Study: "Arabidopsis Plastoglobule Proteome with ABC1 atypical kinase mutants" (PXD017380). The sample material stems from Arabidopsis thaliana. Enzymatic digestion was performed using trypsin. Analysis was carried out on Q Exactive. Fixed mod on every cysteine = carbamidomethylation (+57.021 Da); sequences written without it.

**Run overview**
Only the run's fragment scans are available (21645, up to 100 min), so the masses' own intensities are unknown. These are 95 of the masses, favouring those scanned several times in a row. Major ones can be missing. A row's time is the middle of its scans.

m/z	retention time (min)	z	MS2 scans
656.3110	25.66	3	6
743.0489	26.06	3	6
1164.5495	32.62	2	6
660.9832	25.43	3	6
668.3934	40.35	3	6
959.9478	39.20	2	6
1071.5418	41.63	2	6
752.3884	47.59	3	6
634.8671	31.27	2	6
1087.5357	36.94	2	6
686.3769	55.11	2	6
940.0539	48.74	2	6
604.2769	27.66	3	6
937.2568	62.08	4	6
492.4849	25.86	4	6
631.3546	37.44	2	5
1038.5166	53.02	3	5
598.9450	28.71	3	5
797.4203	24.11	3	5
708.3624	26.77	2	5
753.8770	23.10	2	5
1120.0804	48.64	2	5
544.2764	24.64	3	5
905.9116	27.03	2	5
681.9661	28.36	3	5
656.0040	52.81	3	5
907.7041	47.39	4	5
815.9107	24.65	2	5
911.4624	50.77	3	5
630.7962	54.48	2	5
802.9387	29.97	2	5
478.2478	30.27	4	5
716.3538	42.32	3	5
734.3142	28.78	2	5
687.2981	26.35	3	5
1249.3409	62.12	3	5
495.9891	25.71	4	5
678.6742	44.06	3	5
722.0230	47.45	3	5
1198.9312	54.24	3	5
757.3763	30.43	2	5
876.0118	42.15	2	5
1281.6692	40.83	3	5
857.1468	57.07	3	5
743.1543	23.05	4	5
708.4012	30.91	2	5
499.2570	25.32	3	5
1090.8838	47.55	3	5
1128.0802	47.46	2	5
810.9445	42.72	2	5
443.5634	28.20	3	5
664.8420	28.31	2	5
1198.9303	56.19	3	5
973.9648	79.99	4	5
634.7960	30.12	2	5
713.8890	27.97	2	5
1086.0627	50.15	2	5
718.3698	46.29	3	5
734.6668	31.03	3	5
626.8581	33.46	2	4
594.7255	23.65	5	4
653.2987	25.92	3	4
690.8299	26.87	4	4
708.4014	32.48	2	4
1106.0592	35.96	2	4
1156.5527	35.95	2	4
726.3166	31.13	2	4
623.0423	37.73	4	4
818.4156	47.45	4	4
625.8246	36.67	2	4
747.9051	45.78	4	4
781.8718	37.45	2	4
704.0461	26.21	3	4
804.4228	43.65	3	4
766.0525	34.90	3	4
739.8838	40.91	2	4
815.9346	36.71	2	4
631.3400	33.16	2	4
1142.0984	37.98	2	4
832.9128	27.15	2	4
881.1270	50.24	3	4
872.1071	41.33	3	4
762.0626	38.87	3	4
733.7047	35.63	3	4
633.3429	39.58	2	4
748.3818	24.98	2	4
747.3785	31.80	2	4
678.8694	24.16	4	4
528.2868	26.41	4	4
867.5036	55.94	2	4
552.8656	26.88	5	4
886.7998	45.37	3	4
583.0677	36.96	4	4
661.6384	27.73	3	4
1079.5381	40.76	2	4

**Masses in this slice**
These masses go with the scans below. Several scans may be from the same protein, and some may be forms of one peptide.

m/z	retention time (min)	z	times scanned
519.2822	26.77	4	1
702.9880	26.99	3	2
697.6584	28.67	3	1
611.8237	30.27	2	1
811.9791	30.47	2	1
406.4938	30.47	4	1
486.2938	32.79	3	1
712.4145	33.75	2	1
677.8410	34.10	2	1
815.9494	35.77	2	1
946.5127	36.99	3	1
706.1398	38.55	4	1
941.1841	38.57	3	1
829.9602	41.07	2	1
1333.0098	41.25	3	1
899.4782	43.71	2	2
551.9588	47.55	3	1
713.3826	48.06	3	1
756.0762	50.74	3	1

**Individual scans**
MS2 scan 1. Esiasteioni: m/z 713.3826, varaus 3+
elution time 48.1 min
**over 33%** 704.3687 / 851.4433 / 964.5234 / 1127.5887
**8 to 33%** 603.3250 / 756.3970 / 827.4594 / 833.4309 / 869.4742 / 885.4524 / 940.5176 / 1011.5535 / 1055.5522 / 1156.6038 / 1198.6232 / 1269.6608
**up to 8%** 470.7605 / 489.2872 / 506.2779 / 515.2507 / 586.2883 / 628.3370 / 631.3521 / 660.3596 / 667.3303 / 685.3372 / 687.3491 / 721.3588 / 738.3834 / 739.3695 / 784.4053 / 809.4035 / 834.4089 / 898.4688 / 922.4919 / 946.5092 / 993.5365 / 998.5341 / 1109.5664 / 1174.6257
Proposed peptides:
* IANDTIAGLAAYIFTNSVQR | 99%
Protein: Succinate-semialdehyde dehydrogenase, mitochondrial (ALDH5F1, Q9SAK4)
Interpreted peaks: 489.2872 y4; 515.2507 b5; 586.2883 y5-NH3; 603.3250 y5; 628.3370 b6; 687.3491 y6-NH3; 704.3687 y6; 738.3834 b8-H2O; 739.3695 b8-NH3; 756.3970 b8; 833.4309 y7-H2O; 834.4089 y7-NH3; 851.4433 y7; 869.4742 b9; 922.4919 b10-H2O; 940.5176 b10; 946.5092 y8-H2O; 964.5234 y8; 993.5365 b11-H2O; 1011.5535 b11; 1109.5664 y9-H2O; 1127.5887 y9; 1156.6038 b12-H2O; 1174.6257 b12; 1198.6232 y10; 1269.6608 y11

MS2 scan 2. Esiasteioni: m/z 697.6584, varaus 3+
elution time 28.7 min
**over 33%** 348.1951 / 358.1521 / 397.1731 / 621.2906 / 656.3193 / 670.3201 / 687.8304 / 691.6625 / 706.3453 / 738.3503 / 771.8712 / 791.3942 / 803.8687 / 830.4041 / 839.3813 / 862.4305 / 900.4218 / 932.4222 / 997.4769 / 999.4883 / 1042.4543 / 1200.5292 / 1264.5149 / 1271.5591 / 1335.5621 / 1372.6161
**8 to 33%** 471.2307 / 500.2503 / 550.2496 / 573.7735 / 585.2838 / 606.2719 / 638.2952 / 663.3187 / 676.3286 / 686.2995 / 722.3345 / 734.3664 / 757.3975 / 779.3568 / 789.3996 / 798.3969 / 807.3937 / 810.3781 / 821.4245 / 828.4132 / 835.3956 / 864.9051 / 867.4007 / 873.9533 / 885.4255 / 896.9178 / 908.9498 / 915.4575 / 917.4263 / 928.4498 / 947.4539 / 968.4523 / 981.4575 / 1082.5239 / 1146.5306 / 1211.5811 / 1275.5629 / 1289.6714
Proposed peptides:
* QVADAMTVEM[Oxidation]HAGLASDGGSK | 99%
Protein: Hexokinase-1 (HXK1, Q42525)
Interpreted peaks: 348.1951 y4; 397.1731 b4-NH3; 500.2503 y11^2; 550.2496 y6; 573.7735 y12^2; 606.2719 b11-H2O^2; 621.2906 y7; 638.2952 y13^2; 676.3286 prec-CH4SO^3; 687.8304 y14^2; 691.6625 prec-H2O^3; 706.3453 y15-CH4SO^2; 734.3664 y8; 738.3503 y15^2; 771.8712 y16-CH4SO^2; 791.3942 y9; 798.3969 b8-H2O; 803.8687 y16^2; 807.3937 y17-CH4SO^2; 839.3813 y17^2; 862.4305 y10; 864.9051 y18-CH4SO^2; 896.9178 y18^2; 900.4218 y19-CH4SO^2; 932.4222 y19^2; 999.4883 y11; 1082.5239 y12-CH4SO; 1146.5306 y12; 1211.5811 y13-CH4SO; 1275.5629 y13

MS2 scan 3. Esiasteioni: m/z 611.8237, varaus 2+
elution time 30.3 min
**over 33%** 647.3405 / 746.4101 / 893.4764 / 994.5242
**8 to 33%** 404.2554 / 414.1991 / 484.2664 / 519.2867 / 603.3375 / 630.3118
Proposed peptides:
* VETFVQDAVSK | 99%
Protein: Succinate-semialdehyde dehydrogenase, mitochondrial (ALDH5F1, Q9SAK4)
Interpreted peaks: 404.2554 y4; 414.1991 internal-VQDA; 519.2867 y5; 630.3118 y6-NH3; 647.3405 y6; 746.4101 y7; 893.4764 y8; 994.5242 y9

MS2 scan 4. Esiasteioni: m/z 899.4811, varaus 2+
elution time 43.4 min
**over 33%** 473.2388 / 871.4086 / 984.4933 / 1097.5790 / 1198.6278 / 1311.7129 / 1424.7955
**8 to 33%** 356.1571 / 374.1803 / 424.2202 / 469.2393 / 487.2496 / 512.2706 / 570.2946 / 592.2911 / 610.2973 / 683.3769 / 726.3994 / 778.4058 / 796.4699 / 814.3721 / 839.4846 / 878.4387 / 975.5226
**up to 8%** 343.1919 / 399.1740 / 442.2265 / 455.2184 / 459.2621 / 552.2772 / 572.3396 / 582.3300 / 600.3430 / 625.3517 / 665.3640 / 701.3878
Proposed peptides:
* [Acetyl]-SIMLIGNKCDLAHKR | 90%
Protein: Ras-related protein RABB1b (RABB1B, Q38922)
Interpreted peaks: 374.1803 b3; 582.3300 b5-H2O; 600.3430 b5; 778.4058 y13^2; 1198.6278 y10; 1311.7129 y11; 1424.7955 y12

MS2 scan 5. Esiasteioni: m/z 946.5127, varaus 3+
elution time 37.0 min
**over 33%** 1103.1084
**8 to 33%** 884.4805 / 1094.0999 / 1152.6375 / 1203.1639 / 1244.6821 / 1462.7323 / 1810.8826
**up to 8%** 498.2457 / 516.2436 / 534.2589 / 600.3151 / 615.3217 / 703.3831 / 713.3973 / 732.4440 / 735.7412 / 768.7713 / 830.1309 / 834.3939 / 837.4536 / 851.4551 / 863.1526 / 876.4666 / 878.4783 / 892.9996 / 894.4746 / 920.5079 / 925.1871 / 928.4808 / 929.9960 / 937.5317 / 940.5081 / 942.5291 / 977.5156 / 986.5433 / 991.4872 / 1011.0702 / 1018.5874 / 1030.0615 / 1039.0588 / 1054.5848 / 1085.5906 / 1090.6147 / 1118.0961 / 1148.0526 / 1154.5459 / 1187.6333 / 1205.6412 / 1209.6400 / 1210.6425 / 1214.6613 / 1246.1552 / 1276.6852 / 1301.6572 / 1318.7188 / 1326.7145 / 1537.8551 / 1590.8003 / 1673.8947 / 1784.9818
Proposed peptides:
* SVVM[Oxidation]TVPSHVASGLLRPLSESAANALSK | 90%
Protein: Protoporphyrinogen oxidase 1, chloroplastic (PPOX1, P55826)
Interpreted peaks: 516.2436 b5-H2O; 534.2589 b5; 615.3217 b6-H2O; 851.4551 y25^3; 884.4805 y18-NH3^2; 892.9996 y18^2; 925.1871 prec-CH4SO^3; 940.5081 prec-H2O^3; 942.5291 y19^2; 1011.0702 y20^2; 1030.0615 b20-H2O^2; 1039.0588 b20^2; 1054.5848 y21^2; 1094.0999 y22-H2O^2; 1103.1084 y22^2; 1118.0961 b22^2; 1152.6375 y23^2; 1187.6333 y12; 1203.1639 y24^2; 1210.6425 b24^2; 1244.6821 y25-CH4SO^2; 1246.1552 b25^2; 1276.6852 y25^2; 1326.7145 y13-NH3; 1784.9818 y18

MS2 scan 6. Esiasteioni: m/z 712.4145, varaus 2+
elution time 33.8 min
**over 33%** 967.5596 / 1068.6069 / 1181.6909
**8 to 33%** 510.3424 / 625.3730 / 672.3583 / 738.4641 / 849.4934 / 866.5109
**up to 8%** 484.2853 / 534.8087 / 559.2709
Proposed peptides:
* EIITTQIDILHK | 99%
Protein: ATP-dependent zinc metalloprotease FTSH 5, chloroplastic (FTSH5, Q9FH02)
Interpreted peaks: 484.2853 y8^2; 510.3424 y4; 534.8087 y9^2; 625.3730 y5; 738.4641 y6; 849.4934 y7-NH3; 866.5109 y7; 967.5596 y8; 1068.6069 y9; 1181.6909 y10

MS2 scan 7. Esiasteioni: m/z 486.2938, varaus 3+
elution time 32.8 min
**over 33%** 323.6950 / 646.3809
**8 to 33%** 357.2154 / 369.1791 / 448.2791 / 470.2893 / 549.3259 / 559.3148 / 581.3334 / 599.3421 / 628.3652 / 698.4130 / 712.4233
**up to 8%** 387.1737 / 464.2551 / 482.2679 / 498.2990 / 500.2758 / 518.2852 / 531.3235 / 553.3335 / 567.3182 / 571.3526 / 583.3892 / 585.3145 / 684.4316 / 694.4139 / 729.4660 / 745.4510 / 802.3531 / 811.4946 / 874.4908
Proposed peptides:
* IKDILEVPTTSLK | 99%
Protein: Hexokinase-1 (HXK1, Q42525)
Interpreted peaks: 323.6950 y6^2; 357.2154 b3; 448.2791 y4; 500.2758 internal-PTTSL; 549.3259 y5; 583.3892 b5; 599.3421 b11^2; 628.3652 y6-H2O; 646.3809 y6; 684.4316 a6; 694.4139 b6-H2O; 712.4233 b6; 745.4510 y7; 811.4946 b7; 874.4908 y8

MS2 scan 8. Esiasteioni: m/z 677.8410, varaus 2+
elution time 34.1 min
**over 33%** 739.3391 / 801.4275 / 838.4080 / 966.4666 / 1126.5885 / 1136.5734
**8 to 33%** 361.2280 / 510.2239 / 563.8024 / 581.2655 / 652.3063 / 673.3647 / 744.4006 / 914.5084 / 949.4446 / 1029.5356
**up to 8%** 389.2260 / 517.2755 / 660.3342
Proposed peptides:
* AFGLQVSAAGYDR | 99%
Protein: Dihydrolipoyl dehydrogenase 2, chloroplastic (LPD2, F4JLP5)
Interpreted peaks: 517.2755 b5; 581.2655 y5; 652.3063 y6; 739.3391 y7; 838.4080 y8; 949.4446 y9-NH3; 966.4666 y9; 1136.5734 y11
Probable second peptide in the scan: AGVPDLGAAQDLAR, 2+, precursor 677.36. Ions: 673.3647 y6; 744.4006 y7; 801.4275 y8; 914.5084 y9; 1029.5356 y10; 1126.5885 y11

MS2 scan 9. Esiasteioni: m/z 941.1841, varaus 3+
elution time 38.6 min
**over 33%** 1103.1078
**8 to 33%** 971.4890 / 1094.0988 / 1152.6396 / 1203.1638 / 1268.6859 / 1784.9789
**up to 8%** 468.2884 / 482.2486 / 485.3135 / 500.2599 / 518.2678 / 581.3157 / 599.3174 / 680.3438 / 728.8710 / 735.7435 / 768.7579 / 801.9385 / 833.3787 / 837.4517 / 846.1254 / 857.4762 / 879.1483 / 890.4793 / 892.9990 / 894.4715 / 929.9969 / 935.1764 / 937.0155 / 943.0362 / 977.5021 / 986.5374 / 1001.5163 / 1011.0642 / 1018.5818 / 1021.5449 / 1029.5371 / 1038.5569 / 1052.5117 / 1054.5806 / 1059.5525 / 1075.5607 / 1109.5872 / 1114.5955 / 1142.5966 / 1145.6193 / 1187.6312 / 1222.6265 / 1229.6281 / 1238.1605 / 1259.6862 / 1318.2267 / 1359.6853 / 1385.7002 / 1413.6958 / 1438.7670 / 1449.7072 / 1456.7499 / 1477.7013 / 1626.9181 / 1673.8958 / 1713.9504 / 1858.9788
Compared with scan 5, the neutral mass is about 15.99 Da lighter. The peaks in common include scan 5's y12, y18, y18^2, y20^2, y21^2, y22^2, y23^2 and y24^2. Moved by the same mass, divided by the ion's charge: scan 5's b5 to 518.2678, b25^2 to 1238.1605, y25^2 to 1268.6859, y25^3 to 846.1254.
Proposed peptides:
* SVVMTVPSHVASGLLRPLSESAANALSK | 99%
Protein: Protoporphyrinogen oxidase 1, chloroplastic (PPOX1, P55826)
Interpreted peaks: 500.2599 b5-H2O; 518.2678 b5; 846.1254 y25^3; 857.4762 y17^2; 879.1483 y26^3; 892.9990 y18^2; 935.1764 prec-H2O^3; 977.5021 y10; 1011.0642 y20^2; 1054.5806 y21^2; 1094.0988 y22-H2O^2; 1103.1078 y22^2; 1145.6193 b23^2; 1152.6396 y23^2; 1187.6312 y12; 1203.1638 y24^2; 1238.1605 b25^2; 1259.6862 y25-H2O^2; 1268.6859 y25^2; 1318.2267 y26^2; 1626.9181 y16; 1713.9504 y17; 1784.9789 y18

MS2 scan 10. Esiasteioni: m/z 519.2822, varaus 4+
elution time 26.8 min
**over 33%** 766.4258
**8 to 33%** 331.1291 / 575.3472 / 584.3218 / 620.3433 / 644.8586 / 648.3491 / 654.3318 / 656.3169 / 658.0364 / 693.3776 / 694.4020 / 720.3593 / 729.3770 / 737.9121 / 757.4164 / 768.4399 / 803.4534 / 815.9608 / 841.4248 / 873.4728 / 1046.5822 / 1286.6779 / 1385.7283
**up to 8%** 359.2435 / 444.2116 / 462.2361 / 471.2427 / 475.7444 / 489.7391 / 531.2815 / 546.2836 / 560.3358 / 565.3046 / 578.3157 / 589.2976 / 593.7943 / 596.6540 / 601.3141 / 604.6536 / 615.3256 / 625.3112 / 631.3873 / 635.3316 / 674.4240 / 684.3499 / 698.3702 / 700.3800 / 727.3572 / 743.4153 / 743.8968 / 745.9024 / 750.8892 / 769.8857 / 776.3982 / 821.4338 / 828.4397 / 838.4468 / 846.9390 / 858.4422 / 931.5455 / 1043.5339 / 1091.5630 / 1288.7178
Proposed peptides:
* LGGTDVGSVNKDKEVTEVVK | 99%
Protein: hypothetical protein (AT9943_LOCUS7348, A0A7G2E814)
Interpreted peaks: 331.1291 internal-GGTD; 444.2116 b5; 575.3472 y5; 635.3316 y18^3; 644.8586 y11^2; 674.4240 y6; 694.4020 y12^2; 737.9121 y13^2; 757.4164 y14-H2O^2; 766.4258 y14^2; 803.4534 y7; 815.9608 y15^2; 873.4728 y16^2; 931.5455 y8; 1046.5822 y9; 1288.7178 y11

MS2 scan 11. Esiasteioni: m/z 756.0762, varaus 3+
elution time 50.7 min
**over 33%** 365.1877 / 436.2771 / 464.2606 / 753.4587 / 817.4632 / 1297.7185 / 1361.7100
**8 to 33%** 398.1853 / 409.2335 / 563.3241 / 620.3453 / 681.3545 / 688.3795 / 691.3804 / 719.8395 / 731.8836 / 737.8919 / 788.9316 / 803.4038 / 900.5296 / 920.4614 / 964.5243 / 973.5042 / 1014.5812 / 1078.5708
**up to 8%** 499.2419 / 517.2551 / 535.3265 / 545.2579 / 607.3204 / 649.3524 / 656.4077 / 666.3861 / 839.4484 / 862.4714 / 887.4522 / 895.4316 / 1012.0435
Proposed peptides:
* [Gln->pyro-Glu]-QPVGVVGAITPWNFPLAM[Oxidation]ITR | 99%
Protein: Succinate-semialdehyde dehydrogenase, mitochondrial (ALDH5F1, Q9SAK4)
Interpreted peaks: 365.1877 b4; 398.1853 internal-PWN; 409.2335 y7^2; 535.3265 a6; 563.3241 b6; 607.3204 y5; 620.3453 b7; 656.4077 y6-CH4SO; 681.3545 y11^2; 691.3804 b8; 731.8836 y12^2; 817.4632 y7; 900.5296 y8-CH4SO; 964.5243 y8; 1014.5812 y9-CH4SO; 1078.5708 y9; 1297.7185 y11-CH4SO; 1361.7100 y11

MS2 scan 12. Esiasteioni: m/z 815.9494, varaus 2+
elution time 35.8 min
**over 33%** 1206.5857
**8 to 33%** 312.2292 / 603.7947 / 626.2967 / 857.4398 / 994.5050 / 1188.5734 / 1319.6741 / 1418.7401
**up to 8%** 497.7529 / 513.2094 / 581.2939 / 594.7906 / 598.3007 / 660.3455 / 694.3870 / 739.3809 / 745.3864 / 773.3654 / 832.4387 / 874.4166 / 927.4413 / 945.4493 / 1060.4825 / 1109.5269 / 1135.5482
Proposed peptides:
* IVVIPDHYIFTADK | 99%
Protein: 3-isopropylmalate dehydratase large subunit, chloroplastic (IIL1, Q94AR8)
Interpreted peaks: 312.2292 b3; 497.7529 y8^2; 513.2094 internal-PDHY; 581.2939 y5; 594.7906 y10-H2O^2; 603.7947 y10^2; 626.2967 internal-PDHYI; 660.3455 y11^2; 694.3870 y6; 773.3654 internal-PDHYIF; 857.4398 y7; 994.5050 y8; 1109.5269 y9; 1188.5734 y10-H2O; 1206.5857 y10; 1319.6741 y11; 1418.7401 y12

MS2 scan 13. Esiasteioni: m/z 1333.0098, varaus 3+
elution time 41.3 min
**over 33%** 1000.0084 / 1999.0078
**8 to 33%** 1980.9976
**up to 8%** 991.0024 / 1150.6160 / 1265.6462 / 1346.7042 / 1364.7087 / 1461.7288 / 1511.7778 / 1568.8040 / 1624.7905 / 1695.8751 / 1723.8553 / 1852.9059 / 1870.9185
Proposed peptides:
* [Acetyl]-AANGLMAASSVFLHRPVHPHFSFSSRTNQM[Oxidation]VPLGFK | 25%
* FLPRETNFPSLDVLRMDNNLFTGNIGGGLSNSTMLR | 15%
* [Acetyl]-AANGLM[Oxidation]AASSVFLHRPVHPHFSFSSRTNQMVPLGFK | 15%
Protein: 4-hydroxy-tetrahydrodipicolinate reductase 2, chloroplastic (DAPB2, Q8LB01), if the peptide is right
Interpreted peaks (first sequence): 991.0024 b19-H2O^2; 1000.0084 b19^2; 1568.8040 b15; 1980.9976 b19-H2O; 1999.0078 b19

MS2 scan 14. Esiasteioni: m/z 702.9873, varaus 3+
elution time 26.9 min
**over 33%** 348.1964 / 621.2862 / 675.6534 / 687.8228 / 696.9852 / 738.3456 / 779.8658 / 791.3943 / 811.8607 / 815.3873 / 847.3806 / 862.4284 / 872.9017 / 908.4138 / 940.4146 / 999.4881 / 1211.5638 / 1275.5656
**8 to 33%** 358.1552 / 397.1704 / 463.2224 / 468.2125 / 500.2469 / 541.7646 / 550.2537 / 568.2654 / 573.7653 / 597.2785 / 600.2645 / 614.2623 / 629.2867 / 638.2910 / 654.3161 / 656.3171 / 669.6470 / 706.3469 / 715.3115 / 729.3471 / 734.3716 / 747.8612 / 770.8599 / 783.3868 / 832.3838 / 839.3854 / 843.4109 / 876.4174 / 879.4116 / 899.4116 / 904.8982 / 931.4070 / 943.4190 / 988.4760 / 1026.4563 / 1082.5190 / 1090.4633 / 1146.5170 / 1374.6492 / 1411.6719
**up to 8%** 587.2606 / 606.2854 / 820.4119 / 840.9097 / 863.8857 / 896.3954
Compared with scan 2, the neutral mass is about 15.99 Da heavier. Recurring here: scan 2's y11, y11^2, y12, y12^2, y13, y13^2, y14^2 and y15^2. Shifted by that mass, divided by the ion's charge: scan 2's y16^2 to 811.8607, y17^2 to 847.3806, y18^2 to 904.8982, y19^2 to 940.4146.
Proposed peptides:
* QVADAM[Oxidation]TVEM[Oxidation]HAGLASDGGSK | 99%
Protein: Hexokinase-1 (HXK1, Q42525)
Interpreted peaks: 397.1704 b4-NH3; 463.2224 y5; 468.2125 b5-NH3; 500.2469 y11^2; 541.7646 y12-CH4SO^2; 550.2537 y6; 573.7653 y12^2; 606.2854 y13-CH4SO^2; 614.2623 b6-H2O; 621.2862 y7; 629.2867 y13-H2O^2; 638.2910 y13^2; 687.8228 y14^2; 696.9852 prec-H2O^3; 706.3469 y15-CH4SO^2; 715.3115 b7-H2O; 729.3471 y15-H2O^2; 734.3716 y8; 738.3456 y15^2; 779.8658 y16-CH4SO^2; 791.3943 y9; 811.8607 y16^2; 815.3873 y17-CH4SO^2; 832.3838 b8; 847.3806 y17^2; 862.4284 y10; 872.9017 y18-CH4SO^2; 904.8982 y18^2; 908.4138 y19-CH4SO^2; 931.4070 y19-H2O^2; 940.4146 y19^2; 943.4190 b9-H2O; 999.4881 y11; 1082.5190 y12-CH4SO; 1090.4633 b10-H2O; 1146.5170 y12; 1211.5638 y13-CH4SO; 1275.5656 y13; 1374.6492 y14

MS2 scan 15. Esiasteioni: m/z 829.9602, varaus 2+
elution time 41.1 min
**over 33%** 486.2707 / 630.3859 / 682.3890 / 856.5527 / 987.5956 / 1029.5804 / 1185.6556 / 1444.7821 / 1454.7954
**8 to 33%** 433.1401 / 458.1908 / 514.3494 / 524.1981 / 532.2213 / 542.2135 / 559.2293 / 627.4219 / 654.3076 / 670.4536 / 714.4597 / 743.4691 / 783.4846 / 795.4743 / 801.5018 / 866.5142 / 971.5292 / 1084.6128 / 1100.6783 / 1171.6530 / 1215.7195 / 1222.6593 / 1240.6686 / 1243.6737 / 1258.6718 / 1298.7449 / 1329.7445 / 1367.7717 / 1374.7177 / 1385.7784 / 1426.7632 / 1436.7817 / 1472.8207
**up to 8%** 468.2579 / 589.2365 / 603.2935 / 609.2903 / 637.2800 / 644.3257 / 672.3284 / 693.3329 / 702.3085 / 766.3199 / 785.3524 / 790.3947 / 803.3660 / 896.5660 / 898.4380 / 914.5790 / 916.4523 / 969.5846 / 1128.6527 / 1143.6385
Proposed peptides: unidentified

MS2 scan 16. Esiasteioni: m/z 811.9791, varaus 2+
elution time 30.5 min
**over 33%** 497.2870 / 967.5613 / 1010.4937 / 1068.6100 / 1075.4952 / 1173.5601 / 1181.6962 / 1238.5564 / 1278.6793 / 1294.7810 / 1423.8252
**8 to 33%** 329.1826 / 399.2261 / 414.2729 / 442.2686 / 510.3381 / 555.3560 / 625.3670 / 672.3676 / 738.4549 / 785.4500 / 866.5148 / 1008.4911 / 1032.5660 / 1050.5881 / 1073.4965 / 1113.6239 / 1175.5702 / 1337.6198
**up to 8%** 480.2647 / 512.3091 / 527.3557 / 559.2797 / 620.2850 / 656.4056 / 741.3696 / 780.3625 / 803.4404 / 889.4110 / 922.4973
Compared with scan 6, the neutral mass is about 199.13 Da heavier. Recurring here: that scan's y4, y5, y6, y7, y8, y9 and y10.
Proposed peptides:
* AKEIITTQIDILHK | 99%
Protein: ATP-dependent zinc metalloprotease FTSH 5, chloroplastic (FTSH5, Q9FH02)
Interpreted peaks: 329.1826 b3; 414.2729 a4; 442.2686 b4; 510.3381 y4; 527.3557 a5; 555.3560 b5; 625.3670 y5; 656.4056 b6; 738.4549 y6; 866.5148 y7; 967.5613 y8; 1068.6100 y9; 1113.6239 b10; 1181.6962 y10; 1294.7810 y11; 1423.8252 y12

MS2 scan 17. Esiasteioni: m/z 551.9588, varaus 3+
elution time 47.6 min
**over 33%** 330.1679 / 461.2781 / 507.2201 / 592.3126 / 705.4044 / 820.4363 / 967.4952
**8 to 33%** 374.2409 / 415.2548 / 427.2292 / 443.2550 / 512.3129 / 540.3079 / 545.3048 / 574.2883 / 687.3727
Proposed peptides:
* LTDLPFFDLMSIGGK | 99%
Protein: Protoporphyrinogen oxidase 1, chloroplastic (PPOX1, P55826)
Interpreted peaks: 330.1679 b3; 374.2409 y4; 415.2548 a4; 443.2550 b4; 461.2781 y5; 512.3129 a5; 540.3079 b5; 592.3126 y6; 687.3727 b6; 705.4044 y7; 820.4363 y8; 967.4952 y9

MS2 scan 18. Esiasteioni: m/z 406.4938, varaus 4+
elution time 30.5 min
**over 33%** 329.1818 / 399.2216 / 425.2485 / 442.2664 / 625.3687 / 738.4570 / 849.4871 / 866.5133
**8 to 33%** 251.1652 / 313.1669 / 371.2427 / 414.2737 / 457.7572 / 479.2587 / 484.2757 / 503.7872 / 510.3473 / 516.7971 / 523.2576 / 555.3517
Same neutral mass as scan 16, at another charge and at about the same time. The peaks in common include that scan's b3, b4, b5, y4, y5, y6 and y7.
Proposed peptides:
* AKEIITTQIDILHK | 99%
Protein: ATP-dependent zinc metalloprotease FTSH 5, chloroplastic (FTSH5, Q9FH02)
Interpreted peaks: 329.1818 b3; 414.2737 a4; 425.2485 y7-NH3^2; 442.2664 b4; 484.2757 y8^2; 510.3473 y4; 555.3517 b5; 625.3687 y5; 738.4570 y6; 849.4871 y7-NH3; 866.5133 y7

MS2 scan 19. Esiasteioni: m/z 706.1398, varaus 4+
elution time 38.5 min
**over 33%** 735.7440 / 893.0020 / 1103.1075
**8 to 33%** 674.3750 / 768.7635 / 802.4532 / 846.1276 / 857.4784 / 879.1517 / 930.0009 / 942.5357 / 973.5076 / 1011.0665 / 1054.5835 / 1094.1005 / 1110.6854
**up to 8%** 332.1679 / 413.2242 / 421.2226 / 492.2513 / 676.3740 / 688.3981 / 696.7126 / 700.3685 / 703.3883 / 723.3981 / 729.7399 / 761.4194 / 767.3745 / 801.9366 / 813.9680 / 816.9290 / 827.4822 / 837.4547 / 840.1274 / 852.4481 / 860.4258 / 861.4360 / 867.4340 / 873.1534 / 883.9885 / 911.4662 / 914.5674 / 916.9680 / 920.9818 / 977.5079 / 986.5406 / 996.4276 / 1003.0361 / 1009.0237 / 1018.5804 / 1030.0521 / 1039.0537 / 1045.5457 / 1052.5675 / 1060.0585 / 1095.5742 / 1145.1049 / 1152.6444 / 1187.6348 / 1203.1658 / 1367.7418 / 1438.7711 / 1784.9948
The same neutral mass as scan 9, at another charge and at about the same time. Shared peaks include that scan's y18^2, y20^2, y21^2, y22^2, y23^2, y24^2, y25^3 and y26^3.
Proposed peptides:
* SVVMTVPSHVASGLLRPLSESAANALSK | 99%
Protein: Protoporphyrinogen oxidase 1, chloroplastic (PPOX1, P55826)
Interpreted peaks: 332.1679 internal-VMT; 421.2226 internal-VPSH; 703.3883 y21^3; 735.7440 y22^3; 761.4194 y8; 768.7635 y23^3; 802.4532 y24^3; 813.9680 y16^2; 846.1276 y25^3; 857.4784 y17^2; 879.1517 y26^3; 883.9885 y18-H2O^2; 893.0020 y18^2; 942.5357 y19^2; 1011.0665 y20^2; 1054.5835 y21^2; 1094.1005 y22-H2O^2; 1103.1075 y22^2; 1152.6444 y23^2; 1187.6348 y12; 1203.1658 y24^2; 1784.9948 y18

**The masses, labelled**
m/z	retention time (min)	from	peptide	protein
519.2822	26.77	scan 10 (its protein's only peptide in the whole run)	LGGTDVGSVNKDKEVTEVVK	hypothetical protein (A0A7G2E814) (rests on one peptide)
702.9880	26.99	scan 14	QVADAM[Oxidation]TVEM[Oxidation]HAGLASDGGSK	HXK1
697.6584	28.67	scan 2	QVADAMTVEM[Oxidation]HAGLASDGGSK	HXK1
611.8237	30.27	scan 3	VETFVQDAVSK	ALDH5F1
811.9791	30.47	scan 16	AKEIITTQIDILHK	FTSH5
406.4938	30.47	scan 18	AKEIITTQIDILHK	FTSH5
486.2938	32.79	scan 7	IKDILEVPTTSLK	HXK1
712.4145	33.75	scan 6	EIITTQIDILHK	FTSH5
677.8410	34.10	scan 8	AFGLQVSAAGYDR	LPD2
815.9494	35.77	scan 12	IVVIPDHYIFTADK	IIL1
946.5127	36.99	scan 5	SVVM[Oxidation]TVPSHVASGLLRPLSESAANALSK	PPOX1
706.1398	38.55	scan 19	SVVMTVPSHVASGLLRPLSESAANALSK	PPOX1
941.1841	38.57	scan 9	SVVMTVPSHVASGLLRPLSESAANALSK	PPOX1
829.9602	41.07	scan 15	not assigned	-
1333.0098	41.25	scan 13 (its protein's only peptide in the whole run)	[Acetyl]-AANGLMAASSVFLHRPVHPHFSFSSRTNQM[Oxidation]VPLGFK (only a guess)	DAPB2, if the peptide is right (rests on one peptide)
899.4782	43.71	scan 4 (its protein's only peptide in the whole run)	[Acetyl]-SIMLIGNKCDLAHKR	RABB1B (rests on one peptide)
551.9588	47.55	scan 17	LTDLPFFDLMSIGGK	PPOX1
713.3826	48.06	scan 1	IANDTIAGLAAYIFTNSVQR	ALDH5F1
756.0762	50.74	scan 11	[Gln->pyro-Glu]-QPVGVVGAITPWNFPLAM[Oxidation]ITR	ALDH5F1

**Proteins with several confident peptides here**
- Scans 1, 3 and 11: 3 peptides of Succinate-semialdehyde dehydrogenase, mitochondrial (ALDH5F1, Q9SAK4). These scans cover residues 187-207, 382-392 and 448-467 of its 528 residues.
- Scans 2, 7 and 14: 2 peptides of Hexokinase-1 (HXK1, Q42525). These scans cover residues 57-77 and 378-390 of its 496 residues.
- Scans 5, 9, 17 and 19: 2 peptides of Protoporphyrinogen oxidase 1, chloroplastic (PPOX1, P55826). These scans cover residues 159-173 and 332-359 of its 537 residues.
- Scans 6, 16 and 18: 2 peptides of ATP-dependent zinc metalloprotease FTSH 5, chloroplastic (FTSH5, Q9FH02). These scans cover residues 661-674 of its 704 residues.